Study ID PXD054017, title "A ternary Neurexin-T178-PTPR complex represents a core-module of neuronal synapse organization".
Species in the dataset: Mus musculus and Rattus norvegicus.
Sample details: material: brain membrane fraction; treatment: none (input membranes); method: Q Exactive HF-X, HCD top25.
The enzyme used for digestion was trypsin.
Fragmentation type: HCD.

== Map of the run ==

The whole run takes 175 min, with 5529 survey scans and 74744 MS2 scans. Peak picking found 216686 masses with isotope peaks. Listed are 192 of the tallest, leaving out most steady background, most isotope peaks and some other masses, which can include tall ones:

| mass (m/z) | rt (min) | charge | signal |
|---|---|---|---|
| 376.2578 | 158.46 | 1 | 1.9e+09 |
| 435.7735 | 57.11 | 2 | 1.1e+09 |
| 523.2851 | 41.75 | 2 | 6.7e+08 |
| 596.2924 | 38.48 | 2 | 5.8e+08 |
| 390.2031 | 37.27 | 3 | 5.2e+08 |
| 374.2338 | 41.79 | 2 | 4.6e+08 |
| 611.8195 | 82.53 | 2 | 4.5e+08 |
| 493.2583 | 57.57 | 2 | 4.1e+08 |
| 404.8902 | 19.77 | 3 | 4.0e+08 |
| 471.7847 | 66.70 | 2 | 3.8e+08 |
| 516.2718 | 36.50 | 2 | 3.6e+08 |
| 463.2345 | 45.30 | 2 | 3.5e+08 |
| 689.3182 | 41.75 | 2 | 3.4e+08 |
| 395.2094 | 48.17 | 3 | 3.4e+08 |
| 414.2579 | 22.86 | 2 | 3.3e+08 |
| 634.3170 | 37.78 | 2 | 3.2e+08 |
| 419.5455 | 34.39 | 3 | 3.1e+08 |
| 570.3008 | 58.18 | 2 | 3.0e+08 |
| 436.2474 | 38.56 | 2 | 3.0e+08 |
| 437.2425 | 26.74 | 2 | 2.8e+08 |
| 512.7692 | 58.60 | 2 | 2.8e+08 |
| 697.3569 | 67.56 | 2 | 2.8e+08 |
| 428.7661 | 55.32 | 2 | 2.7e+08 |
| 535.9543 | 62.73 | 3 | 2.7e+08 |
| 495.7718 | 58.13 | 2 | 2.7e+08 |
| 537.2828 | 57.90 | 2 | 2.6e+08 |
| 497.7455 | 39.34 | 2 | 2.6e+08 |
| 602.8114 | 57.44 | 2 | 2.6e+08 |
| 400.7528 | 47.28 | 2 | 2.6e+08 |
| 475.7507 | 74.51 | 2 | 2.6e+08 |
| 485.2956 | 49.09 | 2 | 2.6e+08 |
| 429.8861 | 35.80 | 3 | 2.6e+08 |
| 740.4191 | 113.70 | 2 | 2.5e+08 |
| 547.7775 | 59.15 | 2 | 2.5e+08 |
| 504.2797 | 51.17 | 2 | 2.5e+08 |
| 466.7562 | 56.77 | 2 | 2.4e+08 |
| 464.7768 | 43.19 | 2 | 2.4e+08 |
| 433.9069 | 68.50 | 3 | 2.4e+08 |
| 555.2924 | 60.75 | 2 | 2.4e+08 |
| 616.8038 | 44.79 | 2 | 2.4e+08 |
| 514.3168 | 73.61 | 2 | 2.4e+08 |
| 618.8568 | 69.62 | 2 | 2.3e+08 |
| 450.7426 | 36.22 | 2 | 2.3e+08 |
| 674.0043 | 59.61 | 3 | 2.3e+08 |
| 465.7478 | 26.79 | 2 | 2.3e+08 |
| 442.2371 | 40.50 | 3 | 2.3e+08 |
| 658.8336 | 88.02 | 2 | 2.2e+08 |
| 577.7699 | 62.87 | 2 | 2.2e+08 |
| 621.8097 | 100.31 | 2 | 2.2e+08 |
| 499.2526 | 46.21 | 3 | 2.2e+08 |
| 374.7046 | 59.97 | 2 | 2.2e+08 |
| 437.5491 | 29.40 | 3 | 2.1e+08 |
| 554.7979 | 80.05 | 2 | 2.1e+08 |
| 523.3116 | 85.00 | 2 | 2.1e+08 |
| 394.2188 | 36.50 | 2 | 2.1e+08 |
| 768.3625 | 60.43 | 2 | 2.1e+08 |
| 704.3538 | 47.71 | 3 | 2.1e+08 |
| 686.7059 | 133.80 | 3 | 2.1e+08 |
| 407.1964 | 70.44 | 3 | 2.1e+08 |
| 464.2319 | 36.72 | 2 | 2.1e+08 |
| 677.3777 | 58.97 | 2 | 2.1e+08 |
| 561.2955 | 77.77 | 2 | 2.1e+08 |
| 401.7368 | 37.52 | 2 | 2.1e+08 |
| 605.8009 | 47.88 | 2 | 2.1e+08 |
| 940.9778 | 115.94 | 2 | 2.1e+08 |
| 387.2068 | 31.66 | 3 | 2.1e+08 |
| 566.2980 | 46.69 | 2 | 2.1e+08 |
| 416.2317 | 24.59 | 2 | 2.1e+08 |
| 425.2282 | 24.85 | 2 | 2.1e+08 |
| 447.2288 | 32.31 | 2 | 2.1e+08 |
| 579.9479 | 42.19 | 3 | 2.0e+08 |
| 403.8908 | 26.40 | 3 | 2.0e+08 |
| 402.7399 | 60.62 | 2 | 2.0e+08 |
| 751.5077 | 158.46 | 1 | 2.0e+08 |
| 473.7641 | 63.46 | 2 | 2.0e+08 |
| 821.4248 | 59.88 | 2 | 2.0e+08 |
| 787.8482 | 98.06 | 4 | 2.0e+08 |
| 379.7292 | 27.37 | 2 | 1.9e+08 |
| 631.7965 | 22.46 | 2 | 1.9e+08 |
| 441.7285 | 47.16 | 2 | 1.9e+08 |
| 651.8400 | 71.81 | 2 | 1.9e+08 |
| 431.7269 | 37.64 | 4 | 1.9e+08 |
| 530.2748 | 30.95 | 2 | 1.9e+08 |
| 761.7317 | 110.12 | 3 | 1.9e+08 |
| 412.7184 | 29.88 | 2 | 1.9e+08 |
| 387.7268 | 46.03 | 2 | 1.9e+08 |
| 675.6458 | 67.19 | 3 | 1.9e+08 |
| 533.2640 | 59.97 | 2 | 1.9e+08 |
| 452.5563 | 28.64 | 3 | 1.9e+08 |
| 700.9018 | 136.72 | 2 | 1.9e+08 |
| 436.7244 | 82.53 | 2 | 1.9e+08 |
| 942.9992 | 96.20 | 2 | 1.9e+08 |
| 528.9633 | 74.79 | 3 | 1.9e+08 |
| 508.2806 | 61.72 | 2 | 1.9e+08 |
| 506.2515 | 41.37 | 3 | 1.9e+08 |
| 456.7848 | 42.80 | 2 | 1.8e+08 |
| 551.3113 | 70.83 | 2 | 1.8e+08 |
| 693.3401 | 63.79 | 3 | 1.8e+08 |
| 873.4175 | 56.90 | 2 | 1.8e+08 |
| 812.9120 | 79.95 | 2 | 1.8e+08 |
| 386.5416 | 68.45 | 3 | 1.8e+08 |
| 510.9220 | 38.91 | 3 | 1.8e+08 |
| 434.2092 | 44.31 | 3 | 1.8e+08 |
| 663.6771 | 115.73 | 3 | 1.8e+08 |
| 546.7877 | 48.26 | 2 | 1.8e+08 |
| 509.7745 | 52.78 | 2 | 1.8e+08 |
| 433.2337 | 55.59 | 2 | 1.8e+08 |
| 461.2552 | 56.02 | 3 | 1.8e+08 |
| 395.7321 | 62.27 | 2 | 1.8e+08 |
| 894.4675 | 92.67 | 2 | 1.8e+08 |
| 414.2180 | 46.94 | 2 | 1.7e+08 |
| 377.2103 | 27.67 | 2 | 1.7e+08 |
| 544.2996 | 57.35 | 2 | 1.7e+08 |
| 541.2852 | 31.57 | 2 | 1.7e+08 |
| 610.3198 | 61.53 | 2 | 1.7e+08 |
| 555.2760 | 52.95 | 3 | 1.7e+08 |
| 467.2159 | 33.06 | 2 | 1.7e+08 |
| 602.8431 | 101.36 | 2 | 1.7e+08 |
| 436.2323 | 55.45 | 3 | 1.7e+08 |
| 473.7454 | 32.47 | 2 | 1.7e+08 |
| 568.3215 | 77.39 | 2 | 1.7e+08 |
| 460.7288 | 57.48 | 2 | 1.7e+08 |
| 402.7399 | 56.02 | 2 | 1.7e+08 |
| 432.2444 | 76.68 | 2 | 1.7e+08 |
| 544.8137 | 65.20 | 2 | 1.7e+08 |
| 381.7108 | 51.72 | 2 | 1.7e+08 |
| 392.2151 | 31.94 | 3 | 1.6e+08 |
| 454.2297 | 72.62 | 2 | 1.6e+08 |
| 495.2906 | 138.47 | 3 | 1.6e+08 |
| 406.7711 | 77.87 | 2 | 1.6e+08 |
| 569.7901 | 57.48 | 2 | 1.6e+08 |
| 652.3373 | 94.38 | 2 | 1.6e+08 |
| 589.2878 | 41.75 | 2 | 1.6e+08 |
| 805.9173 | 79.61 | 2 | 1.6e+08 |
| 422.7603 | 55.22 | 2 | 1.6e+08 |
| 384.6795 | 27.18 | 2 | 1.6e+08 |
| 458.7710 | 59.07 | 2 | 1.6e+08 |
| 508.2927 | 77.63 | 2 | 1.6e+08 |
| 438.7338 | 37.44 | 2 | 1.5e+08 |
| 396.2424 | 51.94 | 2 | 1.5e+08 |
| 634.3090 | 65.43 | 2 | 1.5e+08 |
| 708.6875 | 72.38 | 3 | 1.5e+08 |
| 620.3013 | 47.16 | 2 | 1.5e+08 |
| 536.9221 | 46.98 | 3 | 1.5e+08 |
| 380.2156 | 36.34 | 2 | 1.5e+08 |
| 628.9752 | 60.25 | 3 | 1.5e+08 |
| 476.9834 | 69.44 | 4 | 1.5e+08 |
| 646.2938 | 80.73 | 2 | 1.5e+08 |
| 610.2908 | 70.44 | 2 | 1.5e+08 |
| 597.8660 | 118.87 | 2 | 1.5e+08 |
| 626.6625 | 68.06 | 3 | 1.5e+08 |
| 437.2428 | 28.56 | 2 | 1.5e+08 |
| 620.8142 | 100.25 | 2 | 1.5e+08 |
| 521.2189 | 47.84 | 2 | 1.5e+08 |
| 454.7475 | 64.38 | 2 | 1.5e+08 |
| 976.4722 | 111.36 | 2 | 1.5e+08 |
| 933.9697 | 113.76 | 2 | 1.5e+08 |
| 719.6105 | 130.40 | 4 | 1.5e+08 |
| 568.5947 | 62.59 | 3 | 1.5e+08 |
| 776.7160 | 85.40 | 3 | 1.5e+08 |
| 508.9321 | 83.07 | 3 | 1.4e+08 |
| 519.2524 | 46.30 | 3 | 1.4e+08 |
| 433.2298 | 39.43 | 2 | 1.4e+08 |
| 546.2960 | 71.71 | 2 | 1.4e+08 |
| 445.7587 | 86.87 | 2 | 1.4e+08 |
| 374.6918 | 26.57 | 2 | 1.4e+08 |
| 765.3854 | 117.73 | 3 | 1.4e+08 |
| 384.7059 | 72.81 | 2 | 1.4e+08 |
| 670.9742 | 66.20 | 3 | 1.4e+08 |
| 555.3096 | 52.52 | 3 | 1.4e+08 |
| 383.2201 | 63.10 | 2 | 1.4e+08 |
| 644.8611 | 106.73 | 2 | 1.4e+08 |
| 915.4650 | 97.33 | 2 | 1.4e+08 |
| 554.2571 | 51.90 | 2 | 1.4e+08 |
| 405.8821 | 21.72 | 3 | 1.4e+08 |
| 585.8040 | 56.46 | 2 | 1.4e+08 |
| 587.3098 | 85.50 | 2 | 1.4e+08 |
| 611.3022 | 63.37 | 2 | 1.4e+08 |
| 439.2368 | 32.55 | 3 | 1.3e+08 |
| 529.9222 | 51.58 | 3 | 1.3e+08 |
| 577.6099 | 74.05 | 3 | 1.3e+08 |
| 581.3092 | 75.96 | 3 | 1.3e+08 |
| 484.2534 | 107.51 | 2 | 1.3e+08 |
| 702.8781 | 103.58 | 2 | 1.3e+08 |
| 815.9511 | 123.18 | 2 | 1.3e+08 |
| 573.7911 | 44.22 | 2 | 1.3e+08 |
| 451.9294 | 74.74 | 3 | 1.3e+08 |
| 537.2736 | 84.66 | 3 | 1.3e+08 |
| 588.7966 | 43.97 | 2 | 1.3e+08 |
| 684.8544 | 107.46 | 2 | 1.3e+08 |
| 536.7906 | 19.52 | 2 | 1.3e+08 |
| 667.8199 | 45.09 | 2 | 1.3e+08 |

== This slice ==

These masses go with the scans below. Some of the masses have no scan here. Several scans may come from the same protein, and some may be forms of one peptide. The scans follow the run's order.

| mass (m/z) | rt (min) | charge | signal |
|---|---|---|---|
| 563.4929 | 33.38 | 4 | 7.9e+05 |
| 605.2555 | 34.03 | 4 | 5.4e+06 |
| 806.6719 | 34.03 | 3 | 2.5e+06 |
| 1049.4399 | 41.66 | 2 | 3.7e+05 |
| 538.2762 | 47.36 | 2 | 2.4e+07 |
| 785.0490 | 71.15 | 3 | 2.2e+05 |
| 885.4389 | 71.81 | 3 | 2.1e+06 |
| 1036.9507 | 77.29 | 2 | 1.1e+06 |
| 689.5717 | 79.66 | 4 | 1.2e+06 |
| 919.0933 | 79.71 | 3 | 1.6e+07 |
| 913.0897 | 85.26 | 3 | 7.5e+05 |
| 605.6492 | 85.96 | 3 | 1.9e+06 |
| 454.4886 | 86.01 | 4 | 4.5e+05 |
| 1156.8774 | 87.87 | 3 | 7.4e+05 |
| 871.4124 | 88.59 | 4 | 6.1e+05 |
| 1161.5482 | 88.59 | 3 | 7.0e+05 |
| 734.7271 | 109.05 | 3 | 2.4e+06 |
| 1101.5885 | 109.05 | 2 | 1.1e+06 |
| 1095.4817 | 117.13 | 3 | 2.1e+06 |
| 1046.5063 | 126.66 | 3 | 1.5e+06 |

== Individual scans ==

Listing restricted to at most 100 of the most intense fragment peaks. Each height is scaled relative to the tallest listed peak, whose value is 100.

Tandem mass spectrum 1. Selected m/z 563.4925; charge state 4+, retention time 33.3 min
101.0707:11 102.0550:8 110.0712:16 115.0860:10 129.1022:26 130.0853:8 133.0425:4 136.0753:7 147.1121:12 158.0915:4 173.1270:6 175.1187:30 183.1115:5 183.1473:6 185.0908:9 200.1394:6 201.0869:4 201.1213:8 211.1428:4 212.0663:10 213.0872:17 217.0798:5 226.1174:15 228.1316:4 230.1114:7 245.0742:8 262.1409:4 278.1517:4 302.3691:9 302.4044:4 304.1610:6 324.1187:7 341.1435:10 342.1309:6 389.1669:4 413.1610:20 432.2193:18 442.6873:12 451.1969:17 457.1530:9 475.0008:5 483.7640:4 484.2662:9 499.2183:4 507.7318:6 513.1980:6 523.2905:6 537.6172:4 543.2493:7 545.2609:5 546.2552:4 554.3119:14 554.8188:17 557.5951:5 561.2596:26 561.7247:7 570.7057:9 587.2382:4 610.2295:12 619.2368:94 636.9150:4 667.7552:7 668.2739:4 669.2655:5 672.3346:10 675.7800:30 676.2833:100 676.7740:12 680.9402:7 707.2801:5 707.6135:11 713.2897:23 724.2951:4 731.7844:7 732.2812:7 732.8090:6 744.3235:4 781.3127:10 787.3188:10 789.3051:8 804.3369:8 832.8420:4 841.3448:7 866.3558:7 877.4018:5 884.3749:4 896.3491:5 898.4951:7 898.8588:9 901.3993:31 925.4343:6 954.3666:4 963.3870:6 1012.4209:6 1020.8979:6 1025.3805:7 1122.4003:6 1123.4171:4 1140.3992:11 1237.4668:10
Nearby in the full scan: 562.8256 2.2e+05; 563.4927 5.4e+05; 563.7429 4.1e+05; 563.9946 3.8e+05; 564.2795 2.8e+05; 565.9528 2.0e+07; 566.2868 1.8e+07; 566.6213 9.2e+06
Best hit: IPDEN(+0.98)GHDRAEDPQDEQER (95%)
Protein: Ankyrin-2 (Ank2, Q8C8R3)
Peak annotations: 101.0707 -> immonium Q; 102.0550 -> immonium E; 110.0712 -> immonium H; 158.0915 -> y1-NH3; 175.1187 -> y1; 183.1473 -> a2; 185.0908 -> int(PD-CO); 201.0869 -> int(AE); 211.1428 -> b2; 213.0872 -> int(PD); 217.0798 -> int(DE-CO); 226.1174 -> int(PQ); 245.0742 -> int(DE); 304.1610 -> y2; 324.1187 -> int(PDE-H2O); 341.1435 -> int(DPQ); 342.1309 -> int(PDE); 413.1610 -> int(AEDP); 432.2193 -> y3; 442.6873 -> y7-NH3²⁺; 451.1969 -> y7²⁺; 457.1530 -> int(PDEN(+0.98)); 543.2493 -> y4-H2O; 561.2596 -> y4; 610.2295 -> b6-NH3; 675.7800 -> b12²⁺; 676.2833 -> y5; 680.9402 -> y17³⁺; 713.2897 -> y18³⁺; 724.2951 -> b13²⁺; 744.3235 -> y12²⁺; 787.3188 -> y6-NH3; 804.3369 -> y6; 832.8420 -> y14-NH3²⁺; 841.3448 -> y14²⁺; 884.3749 -> y7-NH3; 898.8588 -> y15²⁺; 901.3993 -> y7; 954.3666 -> y16-H2O²⁺; 963.3870 -> y16²⁺; 1020.8979 -> y17²⁺

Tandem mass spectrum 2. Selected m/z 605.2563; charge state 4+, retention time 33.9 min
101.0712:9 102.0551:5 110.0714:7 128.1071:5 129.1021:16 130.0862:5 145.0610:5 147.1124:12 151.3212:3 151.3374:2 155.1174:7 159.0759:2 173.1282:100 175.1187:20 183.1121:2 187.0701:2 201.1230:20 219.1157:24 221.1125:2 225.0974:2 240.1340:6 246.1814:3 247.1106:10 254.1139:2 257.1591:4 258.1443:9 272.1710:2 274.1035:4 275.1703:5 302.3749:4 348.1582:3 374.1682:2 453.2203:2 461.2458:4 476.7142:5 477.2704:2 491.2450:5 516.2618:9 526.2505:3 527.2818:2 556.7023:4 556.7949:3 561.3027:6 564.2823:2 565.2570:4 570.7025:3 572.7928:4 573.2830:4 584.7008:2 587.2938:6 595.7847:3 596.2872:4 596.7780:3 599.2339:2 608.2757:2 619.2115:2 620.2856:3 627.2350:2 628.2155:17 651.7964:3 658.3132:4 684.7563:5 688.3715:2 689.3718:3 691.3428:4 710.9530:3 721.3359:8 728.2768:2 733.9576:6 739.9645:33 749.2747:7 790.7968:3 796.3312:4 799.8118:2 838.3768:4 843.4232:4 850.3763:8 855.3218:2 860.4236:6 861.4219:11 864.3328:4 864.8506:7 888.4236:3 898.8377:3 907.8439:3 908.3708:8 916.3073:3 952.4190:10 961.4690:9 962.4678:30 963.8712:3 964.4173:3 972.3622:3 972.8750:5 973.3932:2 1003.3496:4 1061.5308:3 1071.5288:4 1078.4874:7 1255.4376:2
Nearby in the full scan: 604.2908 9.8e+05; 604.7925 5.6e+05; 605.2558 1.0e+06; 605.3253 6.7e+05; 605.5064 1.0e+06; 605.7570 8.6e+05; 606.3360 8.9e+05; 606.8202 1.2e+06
Best hit: TVSGEESHC(+57.02)ESHDLETESEQK (99%)
Protein: Ankyrin-2 (Ank2, Q8C8R3)
Peak annotations: 101.0712 -> immonium Q; 102.0551 -> immonium E; 110.0714 -> immonium H; 129.1021 -> y1-H2O; 130.0862 -> y1-NH3; 145.0610 -> int(SG); 147.1124 -> y1; 159.0759 -> int(GE-CO); 173.1282 -> a2; 183.1121 -> b2-H2O; 187.0701 -> int(GE); 201.1230 -> b2; 225.0974 -> int(SH); 257.1591 -> y2-H2O; 258.1443 -> y2-NH3; 274.1035 -> int(SGE); 275.1703 -> y2; 491.2450 -> y4; 608.2757 -> y10²⁺; 620.2856 -> y5; 651.7964 -> y11²⁺; 710.9530 -> y18³⁺; 721.3359 -> y6; 728.2768 -> b13²⁺; 739.9645 -> y19³⁺; 796.3312 -> y13²⁺; 850.3763 -> y7; 864.8506 -> y14²⁺; 908.3708 -> y15²⁺; 1078.4874 -> y9
Likely also present: M(+15.99)VTGDNINTAR [z=2] - 175.1187 -> y1; 247.1106 -> b2; 348.1582 -> b3; 461.2458 -> y4; 688.3715 -> y6; 860.4236 -> y8; 961.4690 -> y9

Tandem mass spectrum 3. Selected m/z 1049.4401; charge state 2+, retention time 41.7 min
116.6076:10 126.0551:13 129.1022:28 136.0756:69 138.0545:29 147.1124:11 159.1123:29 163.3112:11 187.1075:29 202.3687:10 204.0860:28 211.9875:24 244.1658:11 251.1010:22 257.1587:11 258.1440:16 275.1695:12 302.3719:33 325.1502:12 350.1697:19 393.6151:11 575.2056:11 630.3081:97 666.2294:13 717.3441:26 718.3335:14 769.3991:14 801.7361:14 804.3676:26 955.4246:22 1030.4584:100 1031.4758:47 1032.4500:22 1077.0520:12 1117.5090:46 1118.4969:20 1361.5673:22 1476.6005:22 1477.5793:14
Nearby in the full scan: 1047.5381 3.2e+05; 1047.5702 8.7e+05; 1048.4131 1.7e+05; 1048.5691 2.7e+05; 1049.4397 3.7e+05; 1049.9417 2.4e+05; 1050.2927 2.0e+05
Best hit: SVYSGQDDESPESSPEEQK (99%)
Protein: Ankyrin-2 (Ank2, Q8C8R3)
Peak annotations: 129.1022 -> y1-H2O; 136.0756 -> immonium Y; 147.1124 -> y1; 159.1123 -> a2; 187.1075 -> b2; 251.1010 -> int(YS); 257.1587 -> y2-H2O; 258.1440 -> y2-NH3; 275.1695 -> y2; 350.1697 -> b3; 630.3081 -> y5; 717.3441 -> y6; 804.3676 -> y7; 1030.4584 -> y9; 1031.4758 -> y9 isotope; 1117.5090 -> y10; 1118.4969 -> y10 isotope; 1361.5673 -> y12; 1476.6005 -> y13; 1477.5793 -> y13 isotope

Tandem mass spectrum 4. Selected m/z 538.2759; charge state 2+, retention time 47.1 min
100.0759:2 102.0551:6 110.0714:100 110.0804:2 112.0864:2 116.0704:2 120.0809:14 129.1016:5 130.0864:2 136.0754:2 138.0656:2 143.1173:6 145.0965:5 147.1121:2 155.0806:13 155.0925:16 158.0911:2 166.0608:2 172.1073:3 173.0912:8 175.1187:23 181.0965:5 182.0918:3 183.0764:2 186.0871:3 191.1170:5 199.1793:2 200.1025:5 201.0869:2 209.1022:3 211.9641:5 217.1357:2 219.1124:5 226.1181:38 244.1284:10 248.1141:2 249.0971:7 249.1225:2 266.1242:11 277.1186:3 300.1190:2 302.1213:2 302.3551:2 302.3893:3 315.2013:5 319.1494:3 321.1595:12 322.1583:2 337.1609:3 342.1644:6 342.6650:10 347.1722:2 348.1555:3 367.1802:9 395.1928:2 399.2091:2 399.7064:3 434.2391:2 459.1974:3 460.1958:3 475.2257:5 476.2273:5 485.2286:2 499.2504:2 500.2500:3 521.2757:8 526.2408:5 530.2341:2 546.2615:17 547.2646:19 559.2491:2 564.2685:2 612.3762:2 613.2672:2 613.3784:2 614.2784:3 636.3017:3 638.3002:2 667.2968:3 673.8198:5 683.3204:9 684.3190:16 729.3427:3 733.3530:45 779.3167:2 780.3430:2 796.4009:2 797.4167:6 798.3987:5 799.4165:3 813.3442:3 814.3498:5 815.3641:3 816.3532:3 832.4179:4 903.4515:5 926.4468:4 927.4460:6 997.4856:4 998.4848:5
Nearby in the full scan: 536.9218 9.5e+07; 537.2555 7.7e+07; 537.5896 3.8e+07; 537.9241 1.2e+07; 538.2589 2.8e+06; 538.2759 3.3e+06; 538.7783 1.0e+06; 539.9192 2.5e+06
Best hit: ATAVPDSLC(+71.04)K (90%)
Protein: Ankyrin-2 (Ank2, Q8C8R3)
Peak annotations: 129.1016 -> y1-H2O; 130.0864 -> y1-NH3; 145.0965 -> a2; 147.1121 -> y1; 155.0806 -> b2-H2O; 173.0912 -> b2; 226.1181 -> b3-H2O; 244.1284 -> b3; 300.1190 -> int(PDS); 321.1595 -> y2; 322.1583 -> y2 isotope; 367.1802 -> y6²⁺; 434.2391 -> y3; 521.2757 -> y4; 636.3017 -> y5; 733.3530 -> y6; 832.4179 -> y7; 903.4515 -> y8

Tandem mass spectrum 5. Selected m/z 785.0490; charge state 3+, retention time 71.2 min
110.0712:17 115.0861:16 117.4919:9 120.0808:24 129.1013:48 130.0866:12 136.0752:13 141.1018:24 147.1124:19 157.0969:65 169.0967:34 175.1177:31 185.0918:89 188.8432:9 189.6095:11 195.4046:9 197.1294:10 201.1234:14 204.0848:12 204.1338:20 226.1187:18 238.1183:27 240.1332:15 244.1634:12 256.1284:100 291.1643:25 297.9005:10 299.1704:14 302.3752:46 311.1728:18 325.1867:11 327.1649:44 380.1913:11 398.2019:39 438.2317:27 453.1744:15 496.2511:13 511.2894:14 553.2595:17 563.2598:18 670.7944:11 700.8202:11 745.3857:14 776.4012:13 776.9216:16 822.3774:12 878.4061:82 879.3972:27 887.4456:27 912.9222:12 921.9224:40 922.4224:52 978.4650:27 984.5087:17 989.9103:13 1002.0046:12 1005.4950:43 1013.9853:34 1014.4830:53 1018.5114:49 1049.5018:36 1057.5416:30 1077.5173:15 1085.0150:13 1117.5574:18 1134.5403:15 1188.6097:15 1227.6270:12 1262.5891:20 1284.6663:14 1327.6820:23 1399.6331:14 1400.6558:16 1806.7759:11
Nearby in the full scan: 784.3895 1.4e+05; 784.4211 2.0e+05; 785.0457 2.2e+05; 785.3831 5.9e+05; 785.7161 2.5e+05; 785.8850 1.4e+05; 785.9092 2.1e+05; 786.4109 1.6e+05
Best hit: SPAAALSPQMHQEPVQQDFSGK (99%)
Protein: Ankyrin-2 (Ank2, Q8C8R3)
Peak annotations: 110.0712 -> immonium H; 120.0808 -> immonium F; 129.1013 -> y1-H2O; 130.0866 -> y1-NH3; 141.1018 -> int(PA-CO); 147.1124 -> y1; 157.0969 -> a2; 169.0967 -> int(PA); 185.0918 -> b2; 197.1294 -> int(PV); 201.1234 -> int(LS); 204.1338 -> y2; 226.1187 -> int(PQ); 238.1183 -> b3-H2O; 240.1332 -> int(PAA); 256.1284 -> b3; 291.1643 -> y3; 299.1704 -> a4; 311.1728 -> int(PAAA); 325.1867 -> int(PVQ); 327.1649 -> b4; 380.1913 -> b5-H2O; 398.2019 -> b5; 438.2317 -> y4; 511.2894 -> b6; 553.2595 -> y5; 878.4061 -> y15²⁺; 912.9222 -> y16-H2O²⁺; 921.9224 -> y16²⁺; 922.4224 -> y16²⁺ isotope; 978.4650 -> y17²⁺; 1005.4950 -> y9; 1013.9853 -> y18²⁺; 1014.4830 -> y18²⁺ isotope; 1049.5018 -> y19²⁺; 1085.0150 -> y20²⁺; 1134.5403 -> y10; 1262.5891 -> y11

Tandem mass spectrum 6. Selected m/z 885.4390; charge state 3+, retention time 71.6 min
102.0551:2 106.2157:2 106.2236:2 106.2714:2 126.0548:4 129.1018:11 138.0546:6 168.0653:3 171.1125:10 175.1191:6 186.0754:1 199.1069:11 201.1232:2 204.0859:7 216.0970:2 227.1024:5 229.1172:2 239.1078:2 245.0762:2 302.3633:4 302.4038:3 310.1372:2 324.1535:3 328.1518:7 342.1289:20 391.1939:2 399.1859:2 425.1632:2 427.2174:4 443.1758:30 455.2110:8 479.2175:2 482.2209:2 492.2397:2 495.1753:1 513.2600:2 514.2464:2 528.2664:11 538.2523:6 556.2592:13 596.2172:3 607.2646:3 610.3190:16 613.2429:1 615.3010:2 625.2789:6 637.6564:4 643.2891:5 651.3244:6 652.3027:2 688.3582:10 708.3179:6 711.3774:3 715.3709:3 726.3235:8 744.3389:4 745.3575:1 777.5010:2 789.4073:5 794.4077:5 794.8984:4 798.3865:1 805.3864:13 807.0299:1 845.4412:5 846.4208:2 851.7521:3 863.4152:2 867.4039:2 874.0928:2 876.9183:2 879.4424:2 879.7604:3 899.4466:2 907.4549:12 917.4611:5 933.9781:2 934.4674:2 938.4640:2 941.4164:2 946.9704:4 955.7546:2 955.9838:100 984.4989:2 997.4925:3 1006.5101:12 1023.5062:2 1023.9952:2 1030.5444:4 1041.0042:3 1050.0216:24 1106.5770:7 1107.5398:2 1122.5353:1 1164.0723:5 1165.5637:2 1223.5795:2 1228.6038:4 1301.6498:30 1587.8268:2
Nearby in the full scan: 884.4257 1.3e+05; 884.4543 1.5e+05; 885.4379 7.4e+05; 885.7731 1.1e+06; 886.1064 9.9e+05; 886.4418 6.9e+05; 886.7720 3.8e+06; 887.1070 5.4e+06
Best hit: TPEDISTPPEGTKPC(+71.04)LQTPVTSER (75%)
Protein: Ankyrin-2 (Ank2, Q8C8R3), if the peptide is right
Peak annotations: 102.0551 -> immonium E; 171.1125 -> a2; 175.1191 -> y1; 199.1069 -> b2; 201.1232 -> int(IS); 227.1024 -> int(PE); 229.1172 -> int(DI); 245.0762 -> int(ED); 310.1372 -> b3-H2O; 324.1535 -> int(PPE); 328.1518 -> b3; 342.1289 -> int(PED); 391.1939 -> y3; 425.1632 -> b4-H2O; 443.1758 -> b4; 455.2110 -> int(PEDI); 482.2209 -> int(PPEGT); 492.2397 -> y4; 513.2600 -> int(PEGTK); 514.2464 -> int(PVTSE); 528.2664 -> a5; 538.2523 -> b5-H2O; 556.2592 -> b5; 610.3190 -> int(PPEGTK); 615.3010 -> a6; 625.2789 -> b6-H2O; 643.2891 -> b6; 651.3244 -> y11²⁺; 688.3582 -> y6; 715.3709 -> y12²⁺; 726.3235 -> b7-H2O; 744.3389 -> b7; 789.4073 -> y7; 794.4077 -> y14²⁺; 794.8984 -> y14²⁺ isotope; 851.7521 -> y23³⁺; 879.4424 -> precursor-H2O³⁺; 879.7604 -> precursor-NH3³⁺; 899.4466 -> y8-H2O; 907.4549 -> y16²⁺; 917.4611 -> y8; 938.4640 -> b9; 946.9704 -> y17-H2O²⁺; 955.9838 -> y17²⁺; 997.4925 -> y18-H2O²⁺; 1006.5101 -> y18²⁺; 1023.5062 -> b19-H2O²⁺; 1023.9952 -> b19-NH3²⁺; 1030.5444 -> y9; 1041.0042 -> y19-H2O²⁺; 1050.0216 -> y19²⁺; 1106.5770 -> y20²⁺; 1164.0723 -> y21²⁺; 1228.6038 -> y22²⁺; 1301.6498 -> y11; 1587.8268 -> y14

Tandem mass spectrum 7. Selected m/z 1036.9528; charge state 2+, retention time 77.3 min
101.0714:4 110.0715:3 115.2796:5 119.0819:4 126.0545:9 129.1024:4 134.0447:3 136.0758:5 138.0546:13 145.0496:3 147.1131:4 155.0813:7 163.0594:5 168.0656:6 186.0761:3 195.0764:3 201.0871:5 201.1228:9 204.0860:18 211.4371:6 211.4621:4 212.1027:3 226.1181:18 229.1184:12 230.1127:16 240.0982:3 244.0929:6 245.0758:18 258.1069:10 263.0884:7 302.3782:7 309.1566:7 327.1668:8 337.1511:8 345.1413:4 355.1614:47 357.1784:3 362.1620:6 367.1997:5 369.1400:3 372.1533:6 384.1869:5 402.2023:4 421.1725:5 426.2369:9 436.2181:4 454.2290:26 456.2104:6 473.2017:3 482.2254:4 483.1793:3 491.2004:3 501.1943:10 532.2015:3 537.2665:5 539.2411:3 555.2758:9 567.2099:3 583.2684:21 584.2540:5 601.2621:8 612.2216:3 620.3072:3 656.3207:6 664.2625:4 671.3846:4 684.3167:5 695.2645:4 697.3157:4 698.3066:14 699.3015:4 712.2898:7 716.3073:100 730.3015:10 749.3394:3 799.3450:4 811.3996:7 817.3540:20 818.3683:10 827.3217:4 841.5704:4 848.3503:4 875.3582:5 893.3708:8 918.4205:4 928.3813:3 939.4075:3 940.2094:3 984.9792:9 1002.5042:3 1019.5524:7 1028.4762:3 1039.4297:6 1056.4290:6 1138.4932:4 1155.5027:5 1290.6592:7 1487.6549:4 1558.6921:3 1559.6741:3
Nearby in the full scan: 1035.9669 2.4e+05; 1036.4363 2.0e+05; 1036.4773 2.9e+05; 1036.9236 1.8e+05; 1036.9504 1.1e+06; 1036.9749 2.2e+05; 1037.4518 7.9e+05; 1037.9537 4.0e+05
Best hit: TQDQQEYYVTTPGAEVED (99%)
Protein: Ankyrin-2 (Ank2, Q8C8R3)
Peak annotations: 101.0714 -> immonium Q; 134.0447 -> y1; 136.0758 -> immonium Y; 212.1027 -> b2-H2O; 226.1181 -> int(PGA); 230.1127 -> b2; 240.0982 -> int(GAE-H2O); 245.0758 -> y2-H2O; 258.1069 -> int(GAE); 263.0884 -> y2; 327.1668 -> int(TPGA); 345.1413 -> b3; 355.1614 -> int(PGAE); 357.1784 -> int(TTPG); 362.1620 -> y3; 372.1533 -> int(QDQ); 421.1725 -> int(QEY); 454.2290 -> int(PGAEV); 473.2017 -> b4; 491.2004 -> y4; 501.1943 -> int(DQQE); 583.2684 -> int(PGAEVE); 601.2621 -> b5; 698.3066 -> y7-H2O; 699.3015 -> y7-H2O isotope; 712.2898 -> b6-H2O; 716.3073 -> y7; 730.3015 -> b6; 799.3450 -> y8-H2O; 817.3540 -> y8; 818.3683 -> y8 isotope; 875.3582 -> b7-H2O; 893.3708 -> b7; 918.4205 -> y9; 1056.4290 -> b8; 1138.4932 -> b9-NH3; 1155.5027 -> b9

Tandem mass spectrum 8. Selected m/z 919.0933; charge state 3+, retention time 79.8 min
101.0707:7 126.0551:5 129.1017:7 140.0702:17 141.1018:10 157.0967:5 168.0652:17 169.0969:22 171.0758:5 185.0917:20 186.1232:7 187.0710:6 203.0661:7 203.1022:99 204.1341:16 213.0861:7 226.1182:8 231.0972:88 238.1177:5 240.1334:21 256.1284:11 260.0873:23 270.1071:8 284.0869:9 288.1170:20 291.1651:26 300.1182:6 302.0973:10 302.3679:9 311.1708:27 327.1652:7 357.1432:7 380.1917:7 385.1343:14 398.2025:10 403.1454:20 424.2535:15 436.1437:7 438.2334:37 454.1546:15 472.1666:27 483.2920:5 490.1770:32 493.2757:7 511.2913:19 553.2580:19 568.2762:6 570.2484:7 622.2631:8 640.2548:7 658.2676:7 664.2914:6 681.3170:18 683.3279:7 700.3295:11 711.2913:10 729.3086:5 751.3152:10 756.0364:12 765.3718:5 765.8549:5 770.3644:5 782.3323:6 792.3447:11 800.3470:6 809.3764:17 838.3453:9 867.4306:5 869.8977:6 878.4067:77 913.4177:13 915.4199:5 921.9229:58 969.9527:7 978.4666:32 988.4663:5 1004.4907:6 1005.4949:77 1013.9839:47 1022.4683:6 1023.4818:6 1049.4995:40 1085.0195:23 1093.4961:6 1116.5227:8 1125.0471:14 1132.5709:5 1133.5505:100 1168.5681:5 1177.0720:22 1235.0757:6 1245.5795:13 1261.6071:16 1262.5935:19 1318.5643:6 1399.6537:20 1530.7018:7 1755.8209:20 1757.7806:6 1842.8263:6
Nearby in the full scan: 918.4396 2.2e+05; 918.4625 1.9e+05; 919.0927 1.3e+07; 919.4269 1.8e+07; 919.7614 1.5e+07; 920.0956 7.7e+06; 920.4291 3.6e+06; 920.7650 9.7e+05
Relative to scan 5, the neutral mass is about 402.13 Da heavier. The peaks in common include that scan's y9, y11, y15²⁺, y16²⁺, y17²⁺, y18²⁺, y19²⁺ and y20²⁺. Moved by the same mass: that scan's b3 to 658.2676 (b7 here), b4 to 729.3086 (b8 here), b5 to 800.3470 (b9 here), b6 to 913.4177 (b10 here).
Best hit: TEGDSPAAALSPQMHQEPVQQDFSGK (99%)
Protein: Ankyrin-2 (Ank2, Q8C8R3)
Peak annotations: 101.0707 -> immonium Q; 129.1017 -> y1-H2O; 141.1018 -> int(PA-CO); 157.0967 -> int(SP-CO); 169.0969 -> int(PA); 185.0917 -> int(SP); 186.1232 -> y2-H2O; 187.0710 -> int(EG); 203.0661 -> int(DS); 203.1022 -> a2; 204.1341 -> y2; 213.0861 -> b2-H2O; 226.1182 -> int(PQ); 231.0972 -> b2; 238.1177 -> int(SPA-H2O); 240.1334 -> int(PAA); 256.1284 -> int(SPA); 260.0873 -> int(GDS); 270.1071 -> b3-H2O; 284.0869 -> int(EGD-H2O); 288.1170 -> b3; 291.1651 -> y3; 300.1182 -> int(DSP); 302.0973 -> int(EGD); 311.1708 -> int(PAAA); 327.1652 -> int(SPAA); 357.1432 -> int(GDSP); 385.1343 -> b4-H2O; 403.1454 -> b4; 424.2535 -> int(PAAAL); 438.2334 -> y4; 472.1666 -> b5-H2O; 490.1770 -> b5; 511.2913 -> int(PAAALS); 553.2580 -> y5; 568.2762 -> int(PVQQD); 640.2548 -> b7-H2O; 658.2676 -> b7; 664.2914 -> y6-NH3; 681.3170 -> y6; 700.3295 -> y12²⁺; 711.2913 -> b8-H2O; 729.3086 -> b8; 751.3152 -> int(PQMHQE); 765.8549 -> y13²⁺; 782.3323 -> b9-H2O; 792.3447 -> y7-NH3; 800.3470 -> b9; 809.3764 -> y7; 869.8977 -> y15-NH3²⁺; 878.4067 -> y15²⁺; 913.4177 -> b10; 915.4199 -> b18-H2O²⁺; 921.9229 -> y16²⁺; 969.9527 -> y17-NH3²⁺; 978.4666 -> y17²⁺; 988.4663 -> y9-NH3; 1005.4949 -> y9; 1013.9839 -> y18²⁺; 1049.4995 -> y19²⁺; 1085.0195 -> y20²⁺; 1093.4961 -> b21-NH3²⁺; 1116.5227 -> y10-H2O; 1125.0471 -> y21-NH3²⁺; 1133.5505 -> y21²⁺; 1177.0720 -> y22²⁺; 1245.5795 -> y11-NH3; 1262.5935 -> y11; 1399.6537 -> y12; 1530.7018 -> y13; 1755.8209 -> y15; 1842.8263 -> y16

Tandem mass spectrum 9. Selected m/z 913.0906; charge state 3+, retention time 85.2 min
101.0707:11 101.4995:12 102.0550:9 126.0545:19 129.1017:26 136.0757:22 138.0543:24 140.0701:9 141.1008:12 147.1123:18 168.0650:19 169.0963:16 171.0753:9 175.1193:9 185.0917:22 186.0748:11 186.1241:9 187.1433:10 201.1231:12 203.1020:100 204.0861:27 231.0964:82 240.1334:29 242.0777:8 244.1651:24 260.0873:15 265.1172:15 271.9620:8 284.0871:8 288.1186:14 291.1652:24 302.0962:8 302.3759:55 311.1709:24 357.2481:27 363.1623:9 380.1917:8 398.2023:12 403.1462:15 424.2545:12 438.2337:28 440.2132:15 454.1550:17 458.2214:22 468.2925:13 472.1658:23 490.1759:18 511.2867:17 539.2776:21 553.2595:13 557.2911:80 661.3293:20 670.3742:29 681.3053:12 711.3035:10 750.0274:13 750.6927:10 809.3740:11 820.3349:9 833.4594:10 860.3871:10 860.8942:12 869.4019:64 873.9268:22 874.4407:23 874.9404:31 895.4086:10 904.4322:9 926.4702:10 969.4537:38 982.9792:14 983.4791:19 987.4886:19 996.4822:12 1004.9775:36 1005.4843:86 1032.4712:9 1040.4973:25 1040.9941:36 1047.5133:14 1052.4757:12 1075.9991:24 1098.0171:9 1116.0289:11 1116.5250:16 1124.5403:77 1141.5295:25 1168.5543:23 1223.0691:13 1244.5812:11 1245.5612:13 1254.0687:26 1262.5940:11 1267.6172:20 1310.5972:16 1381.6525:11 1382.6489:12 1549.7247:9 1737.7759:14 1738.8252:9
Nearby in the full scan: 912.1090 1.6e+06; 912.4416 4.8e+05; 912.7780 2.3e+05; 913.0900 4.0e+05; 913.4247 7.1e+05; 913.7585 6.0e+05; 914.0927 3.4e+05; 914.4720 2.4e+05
Best hit: unidentified

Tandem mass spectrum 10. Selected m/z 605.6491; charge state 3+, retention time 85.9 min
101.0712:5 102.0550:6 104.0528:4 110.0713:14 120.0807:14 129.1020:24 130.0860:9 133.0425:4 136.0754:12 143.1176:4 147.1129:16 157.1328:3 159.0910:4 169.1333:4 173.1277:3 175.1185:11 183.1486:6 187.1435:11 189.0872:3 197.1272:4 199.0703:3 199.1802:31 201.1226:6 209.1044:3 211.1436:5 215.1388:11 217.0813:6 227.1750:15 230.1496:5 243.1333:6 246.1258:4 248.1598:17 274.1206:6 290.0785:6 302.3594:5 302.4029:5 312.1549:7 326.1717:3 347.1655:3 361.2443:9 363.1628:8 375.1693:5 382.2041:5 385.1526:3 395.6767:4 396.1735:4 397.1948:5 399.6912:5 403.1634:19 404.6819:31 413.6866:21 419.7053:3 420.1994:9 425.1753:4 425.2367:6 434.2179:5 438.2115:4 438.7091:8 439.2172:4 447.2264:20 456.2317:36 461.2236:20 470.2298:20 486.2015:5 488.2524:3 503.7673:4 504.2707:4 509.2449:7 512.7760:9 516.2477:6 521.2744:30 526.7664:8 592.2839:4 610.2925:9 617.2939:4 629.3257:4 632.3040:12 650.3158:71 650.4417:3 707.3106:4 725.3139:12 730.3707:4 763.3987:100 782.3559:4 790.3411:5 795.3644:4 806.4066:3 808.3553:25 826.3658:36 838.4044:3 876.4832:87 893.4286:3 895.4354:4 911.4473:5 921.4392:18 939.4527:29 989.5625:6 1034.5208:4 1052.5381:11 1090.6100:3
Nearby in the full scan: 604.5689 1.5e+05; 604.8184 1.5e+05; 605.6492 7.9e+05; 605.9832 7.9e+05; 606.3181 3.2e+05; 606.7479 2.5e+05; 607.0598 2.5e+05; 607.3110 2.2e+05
Best hit: DGKHATDTILIEC(+57.02)LTK (99%)
Protein: Ankyrin-2 (Ank2, Q8C8R3)
Peak annotations: 102.0550 -> immonium E; 110.0713 -> immonium H; 129.1020 -> y1-H2O; 130.0860 -> y1-NH3; 133.0425 -> immonium C(cam); 147.1129 -> y1; 187.1435 -> int(TI-CO); 189.0872 -> int(TD-CO); 197.1272 -> int(TI-H2O); 199.0703 -> int(TD-H2O); 199.1802 -> int(IL-CO); 209.1044 -> int(HA); 215.1388 -> int(TI); 217.0813 -> int(TD); 227.1750 -> int(IL); 230.1496 -> y2-H2O; 243.1333 -> int(IE); 246.1258 -> int(C(+57.02)L-CO); 248.1598 -> y2; 274.1206 -> int(C(+57.02)L); 290.0785 -> int(EC(+57.02)); 361.2443 -> y3; 363.1628 -> b7²⁺; 375.1693 -> int(C(+57.02)LT); 382.2041 -> y6²⁺; 385.1526 -> int(IEC(+57.02)-H2O); 403.1634 -> int(IEC(+57.02)); 404.6819 -> b8-H2O²⁺; 413.6866 -> b8²⁺; 420.1994 -> b4-H2O; 425.1753 -> int(HATD); 438.2115 -> b4; 461.2236 -> b9-H2O²⁺; 470.2298 -> b9²⁺; 509.2449 -> b5; 516.2477 -> int(LIEC(+57.02)); 521.2744 -> y4; 526.7664 -> b10²⁺; 592.2839 -> b6-H2O; 610.2925 -> b6; 632.3040 -> y5-H2O; 650.3158 -> y5; 707.3106 -> b7-H2O; 725.3139 -> b7; 763.3987 -> y6; 808.3553 -> b8-H2O; 826.3658 -> b8; 876.4832 -> y7; 911.4473 -> a9; 921.4392 -> b9-H2O; 939.4527 -> b9; 989.5625 -> y8; 1034.5208 -> b10-H2O; 1052.5381 -> b10; 1090.6100 -> y9

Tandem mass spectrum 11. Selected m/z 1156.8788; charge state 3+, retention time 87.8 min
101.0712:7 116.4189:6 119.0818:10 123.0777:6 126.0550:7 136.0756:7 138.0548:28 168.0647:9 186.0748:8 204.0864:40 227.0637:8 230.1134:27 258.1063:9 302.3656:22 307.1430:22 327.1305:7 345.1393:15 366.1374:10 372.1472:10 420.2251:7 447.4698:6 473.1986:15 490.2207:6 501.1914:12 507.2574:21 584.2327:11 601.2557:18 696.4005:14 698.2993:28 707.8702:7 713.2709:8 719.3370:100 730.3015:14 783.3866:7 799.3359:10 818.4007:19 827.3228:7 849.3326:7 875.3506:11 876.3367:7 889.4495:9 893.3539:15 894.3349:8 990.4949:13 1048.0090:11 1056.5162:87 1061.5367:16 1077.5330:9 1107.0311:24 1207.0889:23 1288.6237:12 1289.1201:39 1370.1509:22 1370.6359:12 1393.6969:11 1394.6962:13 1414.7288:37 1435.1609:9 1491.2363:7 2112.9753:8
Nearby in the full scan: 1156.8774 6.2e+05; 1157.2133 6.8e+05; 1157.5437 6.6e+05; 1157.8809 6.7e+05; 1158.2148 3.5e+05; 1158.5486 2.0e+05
Relative to scan 7, this peptide measures about 1395.72 Da heavier. Recurring here: that scan's b2, b3, b4, b5, b6 and b7.
Best hit: TQDQQEYYVTTPGAEVEDPQKATAVPDSLC(+57.02)K (99%)
Protein: Ankyrin-2 (Ank2, Q8C8R3)
Peak annotations: 101.0712 -> immonium Q; 136.0756 -> immonium Y; 230.1134 -> b2; 258.1063 -> int(QE); 307.1430 -> y2; 327.1305 -> b3-H2O; 345.1393 -> b3; 372.1472 -> int(QDQ); 420.2251 -> y3; 473.1986 -> b4; 501.1914 -> int(DQQE); 507.2574 -> y4; 584.2327 -> b5-NH3; 601.2557 -> b5; 707.8702 -> y13²⁺; 713.2709 -> b6-NH3; 719.3370 -> y6; 730.3015 -> b6; 818.4007 -> y7; 875.3506 -> b7-H2O; 876.3367 -> b7-NH3; 889.4495 -> y8; 893.3539 -> b7; 990.4949 -> y9; 1048.0090 -> y20-NH3²⁺; 1056.5162 -> y20²⁺; 1061.5367 -> y10; 1107.0311 -> y21²⁺; 1207.0889 -> y23²⁺; 1288.6237 -> y24²⁺; 1370.1509 -> y25²⁺; 1370.6359 -> y25²⁺ isotope; 1414.7288 -> y13

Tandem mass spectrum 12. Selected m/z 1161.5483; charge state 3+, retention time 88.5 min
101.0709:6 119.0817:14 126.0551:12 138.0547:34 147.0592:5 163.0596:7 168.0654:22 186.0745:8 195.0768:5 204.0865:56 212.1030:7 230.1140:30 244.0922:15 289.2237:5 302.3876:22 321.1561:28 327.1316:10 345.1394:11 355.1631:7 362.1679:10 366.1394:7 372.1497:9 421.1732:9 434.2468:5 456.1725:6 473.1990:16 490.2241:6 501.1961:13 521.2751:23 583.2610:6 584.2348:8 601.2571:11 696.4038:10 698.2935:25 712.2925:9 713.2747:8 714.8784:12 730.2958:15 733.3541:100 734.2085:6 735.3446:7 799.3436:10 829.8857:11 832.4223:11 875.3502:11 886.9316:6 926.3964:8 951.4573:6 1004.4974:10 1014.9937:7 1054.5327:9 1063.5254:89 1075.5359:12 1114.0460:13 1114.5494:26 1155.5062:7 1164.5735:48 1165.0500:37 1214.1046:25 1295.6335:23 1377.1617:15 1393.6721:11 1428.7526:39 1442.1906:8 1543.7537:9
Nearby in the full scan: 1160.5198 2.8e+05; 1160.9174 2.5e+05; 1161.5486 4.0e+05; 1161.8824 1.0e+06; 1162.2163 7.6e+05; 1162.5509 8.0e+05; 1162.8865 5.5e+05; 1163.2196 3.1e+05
Compared with scan 11, the neutral mass is about 14.01 Da heavier. Shared peaks include that scan's b2, b3, b4, b5 and b6. Moved by the same mass: scan 11's y2 to 321.1561, y4 to 521.2751, y6 to 733.3541, y7 to 832.4223, y9 to 1004.4974.
Best hit: TQDQQEYYVTTPGAEVEDPQKATAVPDSLC(+71.04)K (75%)
Protein: Ankyrin-2 (Ank2, Q8C8R3), if the peptide is right
Peak annotations: 101.0709 -> immonium Q; 212.1030 -> b2-H2O; 230.1140 -> b2; 244.0922 -> int(QD); 321.1561 -> y2; 327.1316 -> b3-H2O; 345.1394 -> b3; 355.1631 -> int(PGAE); 372.1497 -> int(QDQ); 421.1732 -> int(QEY); 434.2468 -> y3; 456.1725 -> b4-NH3; 473.1990 -> b4; 501.1961 -> int(DQQE); 521.2751 -> y4; 584.2348 -> b5-NH3; 601.2571 -> b5; 712.2925 -> b6-H2O; 713.2747 -> b6-NH3; 714.8784 -> y13²⁺; 730.2958 -> b6; 733.3541 -> y6; 832.4223 -> y7; 875.3502 -> b7-H2O; 1004.4974 -> y9; 1014.9937 -> y19²⁺; 1054.5327 -> y20-H2O²⁺; 1063.5254 -> y20²⁺; 1075.5359 -> y10; 1114.0460 -> y21²⁺; 1114.5494 -> y21²⁺ isotope; 1155.5062 -> b9; 1164.5735 -> y22²⁺; 1214.1046 -> y23²⁺; 1295.6335 -> y24²⁺; 1377.1617 -> y25²⁺; 1428.7526 -> y13

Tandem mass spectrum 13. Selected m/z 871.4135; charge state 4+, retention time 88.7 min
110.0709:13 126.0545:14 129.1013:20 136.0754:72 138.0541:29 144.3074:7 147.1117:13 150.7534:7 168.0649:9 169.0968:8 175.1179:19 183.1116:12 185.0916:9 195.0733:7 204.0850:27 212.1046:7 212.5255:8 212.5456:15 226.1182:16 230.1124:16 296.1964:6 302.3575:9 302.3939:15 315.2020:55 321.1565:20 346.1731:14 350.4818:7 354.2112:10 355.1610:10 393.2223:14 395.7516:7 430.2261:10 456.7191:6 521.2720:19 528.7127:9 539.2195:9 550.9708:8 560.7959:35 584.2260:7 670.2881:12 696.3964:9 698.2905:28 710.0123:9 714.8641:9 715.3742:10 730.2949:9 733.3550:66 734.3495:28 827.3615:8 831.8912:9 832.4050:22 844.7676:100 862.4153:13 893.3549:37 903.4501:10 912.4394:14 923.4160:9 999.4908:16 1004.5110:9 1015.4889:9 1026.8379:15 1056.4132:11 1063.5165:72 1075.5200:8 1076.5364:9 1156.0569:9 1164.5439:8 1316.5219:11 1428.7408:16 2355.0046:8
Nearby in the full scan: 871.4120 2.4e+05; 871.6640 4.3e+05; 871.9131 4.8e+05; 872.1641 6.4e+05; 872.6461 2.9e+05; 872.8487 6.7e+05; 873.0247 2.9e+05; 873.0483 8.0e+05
Relative to scan 11, the neutral mass is about 14.01 Da heavier. The peaks in common include scan 11's b2, b6 and b7. Moved by the same mass: scan 11's y2 to 321.1565, y4 to 521.2720, y6 to 733.3550, y7 to 832.4050, y8 to 903.4501.
Best hit: TQDQQEYYVTTPGAEVEDPQKATAVPDSLC(+71.04)K (90%)
Protein: Ankyrin-2 (Ank2, Q8C8R3)
Peak annotations: 129.1013 -> y1-H2O; 136.0754 -> immonium Y; 147.1117 -> y1; 212.1046 -> b2-H2O; 226.1182 -> int(PGA); 230.1124 -> b2; 321.1565 -> y2; 354.2112 -> int(PQK); 355.1610 -> int(PGAE); 521.2720 -> y4; 584.2260 -> b5-NH3; 714.8641 -> y13²⁺; 715.3742 -> y13²⁺ isotope; 730.2949 -> b6; 733.3550 -> y6; 734.3495 -> y6 isotope; 832.4050 -> y7; 893.3549 -> b7; 903.4501 -> y8; 1004.5110 -> y9; 1056.4132 -> b8; 1063.5165 -> y20²⁺; 1075.5200 -> y10; 1076.5364 -> y10 isotope; 1156.0569 -> y22-NH3²⁺; 1164.5439 -> y22²⁺; 1428.7408 -> y13

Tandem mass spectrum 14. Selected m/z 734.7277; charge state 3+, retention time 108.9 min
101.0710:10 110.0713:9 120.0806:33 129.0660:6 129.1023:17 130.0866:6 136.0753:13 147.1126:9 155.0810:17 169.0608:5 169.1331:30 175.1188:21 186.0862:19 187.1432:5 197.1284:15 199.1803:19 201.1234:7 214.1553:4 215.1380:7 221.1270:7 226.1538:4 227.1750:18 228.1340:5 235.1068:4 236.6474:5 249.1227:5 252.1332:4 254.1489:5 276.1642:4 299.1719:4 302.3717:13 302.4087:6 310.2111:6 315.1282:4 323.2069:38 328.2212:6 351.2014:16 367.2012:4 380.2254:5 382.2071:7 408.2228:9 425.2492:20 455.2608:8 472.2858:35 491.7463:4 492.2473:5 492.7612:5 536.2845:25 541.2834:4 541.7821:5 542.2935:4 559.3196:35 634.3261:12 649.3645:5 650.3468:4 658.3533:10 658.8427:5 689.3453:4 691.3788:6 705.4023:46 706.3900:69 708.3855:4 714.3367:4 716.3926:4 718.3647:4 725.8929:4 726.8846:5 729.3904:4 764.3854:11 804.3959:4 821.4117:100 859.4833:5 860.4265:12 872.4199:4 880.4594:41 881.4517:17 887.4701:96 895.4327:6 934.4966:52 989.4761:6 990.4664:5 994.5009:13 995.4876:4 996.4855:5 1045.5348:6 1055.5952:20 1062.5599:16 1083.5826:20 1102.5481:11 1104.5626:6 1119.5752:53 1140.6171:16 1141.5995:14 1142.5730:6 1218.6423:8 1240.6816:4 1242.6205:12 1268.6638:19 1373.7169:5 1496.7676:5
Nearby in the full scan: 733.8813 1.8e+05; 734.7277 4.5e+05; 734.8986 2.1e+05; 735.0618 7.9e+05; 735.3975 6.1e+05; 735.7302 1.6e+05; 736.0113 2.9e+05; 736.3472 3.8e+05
Best hit: (-17.03)-QTPRPAVPGPVGQLDFSPVTR (99%)
Protein: Ankyrin-2 (Ank2, Q8C8R3)
Peak annotations: 101.0710 -> immonium Q; 120.0806 -> immonium F; 155.0810 -> int(PG); 169.1331 -> int(VP-CO); 175.1188 -> y1; 186.0862 -> int(GQ); 197.1284 -> int(VP); 201.1234 -> int(VT); 228.1340 -> y4-NH3²⁺; 235.1068 -> int(FS); 236.6474 -> y4²⁺; 252.1332 -> int(PGP); 254.1489 -> int(VPG); 276.1642 -> y2; 299.1719 -> int(GQL); 351.2014 -> int(VPGP); 367.2012 -> b7²⁺; 382.2071 -> int(PVGQ); 408.2228 -> int(PGPVG); 455.2608 -> y4-NH3; 472.2858 -> y4; 492.7612 -> b10²⁺; 536.2845 -> int(PGPVGQ); 542.2935 -> b11²⁺; 559.3196 -> y5; 634.3261 -> b6; 658.3533 -> y12²⁺; 689.3453 -> y6-NH3; 691.3788 -> b14²⁺; 706.3900 -> y6; 726.8846 -> y14-NH3²⁺; 804.3959 -> y7-NH3; 821.4117 -> y7; 859.4833 -> a9; 887.4701 -> b9; 934.4966 -> y8; 1045.5348 -> y9-NH3; 1055.5952 -> a11; 1062.5599 -> y9; 1083.5826 -> b11; 1102.5481 -> y10-NH3; 1119.5752 -> y10; 1140.6171 -> b12; 1218.6423 -> y11; 1240.6816 -> a13; 1268.6638 -> b13; 1496.7676 -> b15

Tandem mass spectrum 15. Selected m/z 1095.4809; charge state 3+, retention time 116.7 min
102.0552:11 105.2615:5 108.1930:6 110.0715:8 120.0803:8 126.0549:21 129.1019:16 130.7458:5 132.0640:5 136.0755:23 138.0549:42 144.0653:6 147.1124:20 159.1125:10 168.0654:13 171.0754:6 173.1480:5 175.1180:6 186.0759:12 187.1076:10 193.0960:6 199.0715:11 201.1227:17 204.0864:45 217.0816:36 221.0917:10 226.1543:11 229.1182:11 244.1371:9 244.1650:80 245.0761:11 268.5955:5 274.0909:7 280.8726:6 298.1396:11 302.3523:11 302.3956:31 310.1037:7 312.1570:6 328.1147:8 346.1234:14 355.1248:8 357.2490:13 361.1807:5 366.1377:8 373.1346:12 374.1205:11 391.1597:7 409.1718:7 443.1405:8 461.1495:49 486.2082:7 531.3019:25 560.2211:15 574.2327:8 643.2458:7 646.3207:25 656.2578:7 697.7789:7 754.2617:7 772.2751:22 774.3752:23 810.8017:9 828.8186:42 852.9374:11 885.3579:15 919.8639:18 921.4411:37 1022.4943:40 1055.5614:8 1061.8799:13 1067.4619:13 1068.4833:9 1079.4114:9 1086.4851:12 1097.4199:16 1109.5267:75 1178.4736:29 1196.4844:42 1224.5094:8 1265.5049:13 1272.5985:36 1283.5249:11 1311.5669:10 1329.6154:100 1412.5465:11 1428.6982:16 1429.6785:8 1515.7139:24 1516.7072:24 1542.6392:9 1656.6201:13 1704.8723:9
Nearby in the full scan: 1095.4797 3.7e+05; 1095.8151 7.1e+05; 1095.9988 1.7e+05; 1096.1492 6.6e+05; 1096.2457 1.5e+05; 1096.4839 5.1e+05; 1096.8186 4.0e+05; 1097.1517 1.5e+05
Best hit: ESESSDHPPMVSEEDISVGYSTFQDC(+71.04)LPK (45%); else ESESSDHPPMVSEEDISVGYSTFQDC(+71.04)IPK (45%)
The sequence fits with Ile and with Leu.
Protein: Ankyrin-2 (Ank2, Q8C8R3)
Peak annotations, taking the likeliest candidate: 102.0552 -> a1; 110.0715 -> immonium H; 120.0803 -> immonium F; 129.1019 -> y1-H2O; 136.0755 -> immonium Y; 147.1124 -> y1; 159.1125 -> int(VS-CO); 187.1076 -> int(VS); 193.0960 -> int(GY-CO); 199.0715 -> b2-H2O; 201.1227 -> int(IS); 217.0816 -> b2; 221.0917 -> int(GY); 226.1543 -> y2-H2O; 229.1182 -> int(DI); 244.1650 -> y2; 245.0761 -> int(ED); 328.1147 -> b3-H2O; 346.1234 -> b3; 357.2490 -> y3; 374.1205 -> int(EED); 391.1597 -> int(FQD); 409.1718 -> int(GYST); 461.1495 -> int(SEED); 531.3019 -> y4; 646.3207 -> y5; 697.7789 -> b13-H2O²⁺; 754.2617 -> b7-H2O; 772.2751 -> b7; 774.3752 -> y6; 828.8186 -> b15²⁺; 885.3579 -> b16²⁺; 919.8639 -> b17-H2O²⁺; 921.4411 -> y7; 1022.4943 -> y8; 1079.4114 -> b10-H2O; 1097.4199 -> b10; 1109.5267 -> y9; 1178.4736 -> b11-H2O; 1196.4844 -> b11; 1265.5049 -> b12-H2O; 1272.5985 -> y10; 1283.5249 -> b12; 1329.6154 -> y11; 1412.5465 -> b13; 1515.7139 -> y13; 1516.7072 -> y13 isotope; 1656.6201 -> b15

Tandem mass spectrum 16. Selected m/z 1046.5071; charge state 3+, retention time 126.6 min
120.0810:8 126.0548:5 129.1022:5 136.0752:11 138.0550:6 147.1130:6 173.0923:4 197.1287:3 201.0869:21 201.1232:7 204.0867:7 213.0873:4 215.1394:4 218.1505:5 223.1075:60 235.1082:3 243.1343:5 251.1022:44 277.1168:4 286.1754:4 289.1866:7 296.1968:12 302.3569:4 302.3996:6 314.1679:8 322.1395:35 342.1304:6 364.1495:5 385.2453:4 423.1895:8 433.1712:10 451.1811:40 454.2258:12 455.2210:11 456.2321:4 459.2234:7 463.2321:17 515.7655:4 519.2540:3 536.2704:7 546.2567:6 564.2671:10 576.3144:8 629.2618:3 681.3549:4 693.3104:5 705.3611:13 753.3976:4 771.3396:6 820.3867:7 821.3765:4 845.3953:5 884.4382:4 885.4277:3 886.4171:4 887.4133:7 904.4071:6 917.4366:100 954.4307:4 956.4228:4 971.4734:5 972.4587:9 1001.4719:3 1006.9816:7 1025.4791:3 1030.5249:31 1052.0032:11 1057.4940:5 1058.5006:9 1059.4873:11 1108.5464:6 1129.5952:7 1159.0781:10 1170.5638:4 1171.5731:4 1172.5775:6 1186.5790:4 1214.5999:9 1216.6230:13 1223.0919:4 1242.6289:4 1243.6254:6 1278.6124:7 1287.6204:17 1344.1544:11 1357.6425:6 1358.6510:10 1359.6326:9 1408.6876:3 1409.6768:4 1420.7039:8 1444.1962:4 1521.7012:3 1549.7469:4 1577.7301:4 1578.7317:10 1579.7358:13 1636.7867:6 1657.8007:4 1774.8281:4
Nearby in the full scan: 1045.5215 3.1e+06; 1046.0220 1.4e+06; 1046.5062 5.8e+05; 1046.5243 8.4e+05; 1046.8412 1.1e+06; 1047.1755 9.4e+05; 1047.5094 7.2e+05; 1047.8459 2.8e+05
Best hit: SYAEIEQTITLDHSEGFSVLPDELC(+71.04)AAK (90%)
Protein: Ankyrin-2 (Ank2, Q8C8R3)
Peak annotations: 120.0810 -> immonium F; 129.1022 -> y1-H2O; 136.0752 -> immonium Y; 147.1130 -> y1; 173.0923 -> int(AE-CO); 197.1287 -> int(TI-H2O); 201.0869 -> int(AE); 201.1232 -> y2-NH3; 213.0873 -> int(PD); 215.1394 -> int(TI); 218.1505 -> y2; 223.1075 -> a2; 235.1082 -> int(YA); 243.1343 -> int(EI); 251.1022 -> b2; 289.1866 -> y3; 314.1679 -> int(AEI); 322.1395 -> b3; 342.1304 -> int(PDE); 364.1495 -> int(YAE); 423.1895 -> a4; 433.1712 -> b4-H2O; 451.1811 -> b4; 459.2234 -> y8²⁺; 463.2321 -> y4; 515.7655 -> y9²⁺; 536.2704 -> a5; 546.2567 -> b5-H2O; 564.2671 -> b5; 576.3144 -> y5; 629.2618 -> int(PDELC(+71.04)); 693.3104 -> b6; 705.3611 -> y6; 820.3867 -> y7; 821.3765 -> b7; 887.4133 -> y16²⁺; 904.4071 -> b8-H2O; 917.4366 -> y8; 1001.4719 -> y18²⁺; 1030.5249 -> y9; 1052.0032 -> y19²⁺; 1108.5464 -> y20²⁺; 1129.5952 -> y10; 1159.0781 -> y21²⁺; 1214.5999 -> y22-NH3²⁺; 1216.6230 -> y11; 1223.0919 -> y22²⁺; 1278.6124 -> y23-H2O²⁺; 1287.6204 -> y23²⁺; 1344.1544 -> y24²⁺; 1408.6876 -> y25²⁺; 1420.7039 -> y13; 1444.1962 -> y26²⁺; 1549.7469 -> y14; 1636.7867 -> y15; 1774.8281 -> b16

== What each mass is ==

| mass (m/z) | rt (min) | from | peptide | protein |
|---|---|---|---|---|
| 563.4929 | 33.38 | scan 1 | IPDEN(+0.98)GHDRAEDPQDEQER | Ank2 |
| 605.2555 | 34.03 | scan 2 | TVSGEESHC(+57.02)ESHDLETESEQK | Ank2 |
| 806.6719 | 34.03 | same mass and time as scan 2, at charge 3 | TVSGEESHC(+57.02)ESHDLETESEQK | Ank2 |
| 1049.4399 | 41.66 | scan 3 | SVYSGQDDESPESSPEEQK | Ank2 |
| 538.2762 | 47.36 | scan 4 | ATAVPDSLC(+71.04)K | Ank2 |
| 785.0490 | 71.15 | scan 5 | SPAAALSPQMHQEPVQQDFSGK | Ank2 |
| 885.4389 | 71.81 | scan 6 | TPEDISTPPEGTKPC(+71.04)LQTPVTSER (uncertain) | Ank2, if the peptide is right |
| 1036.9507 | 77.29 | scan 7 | TQDQQEYYVTTPGAEVED | Ank2 |
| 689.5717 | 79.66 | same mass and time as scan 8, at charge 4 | TEGDSPAAALSPQMHQEPVQQDFSGK | Ank2 |
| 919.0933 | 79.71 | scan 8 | TEGDSPAAALSPQMHQEPVQQDFSGK | Ank2 |
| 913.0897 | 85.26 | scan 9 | not assigned | - |
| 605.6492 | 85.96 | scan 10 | DGKHATDTILIEC(+57.02)LTK | Ank2 |
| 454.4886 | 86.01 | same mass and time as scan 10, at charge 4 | DGKHATDTILIEC(+57.02)LTK | Ank2 |
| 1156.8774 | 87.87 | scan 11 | TQDQQEYYVTTPGAEVEDPQKATAVPDSLC(+57.02)K | Ank2 |
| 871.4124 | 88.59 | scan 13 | TQDQQEYYVTTPGAEVEDPQKATAVPDSLC(+71.04)K | Ank2 |
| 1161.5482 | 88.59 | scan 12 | TQDQQEYYVTTPGAEVEDPQKATAVPDSLC(+71.04)K (uncertain) | Ank2, if the peptide is right |
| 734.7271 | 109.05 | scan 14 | (-17.03)-QTPRPAVPGPVGQLDFSPVTR | Ank2 |
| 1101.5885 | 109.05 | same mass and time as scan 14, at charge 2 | (-17.03)-QTPRPAVPGPVGQLDFSPVTR | Ank2 |
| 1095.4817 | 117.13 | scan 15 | ESESSDHPPMVSEEDISVGYSTFQDC(+71.04)LPK (I or L uncertain) | Ank2 |
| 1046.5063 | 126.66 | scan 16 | SYAEIEQTITLDHSEGFSVLPDELC(+71.04)AAK | Ank2 |

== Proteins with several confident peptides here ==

- Scans 1, 2, 3, 4, 5, 7, 8, 10, 11, 13, 14, 15 and 16: 12 peptides of Ankyrin-2 (Ank2, Q8C8R3). These scans cover residues 2937-2957, 3196-3235, 3503-3521, 3577-3592, 3616-3643 and 3653-3738 of its 3898 residues. Scans 6 and 12 may belong here too.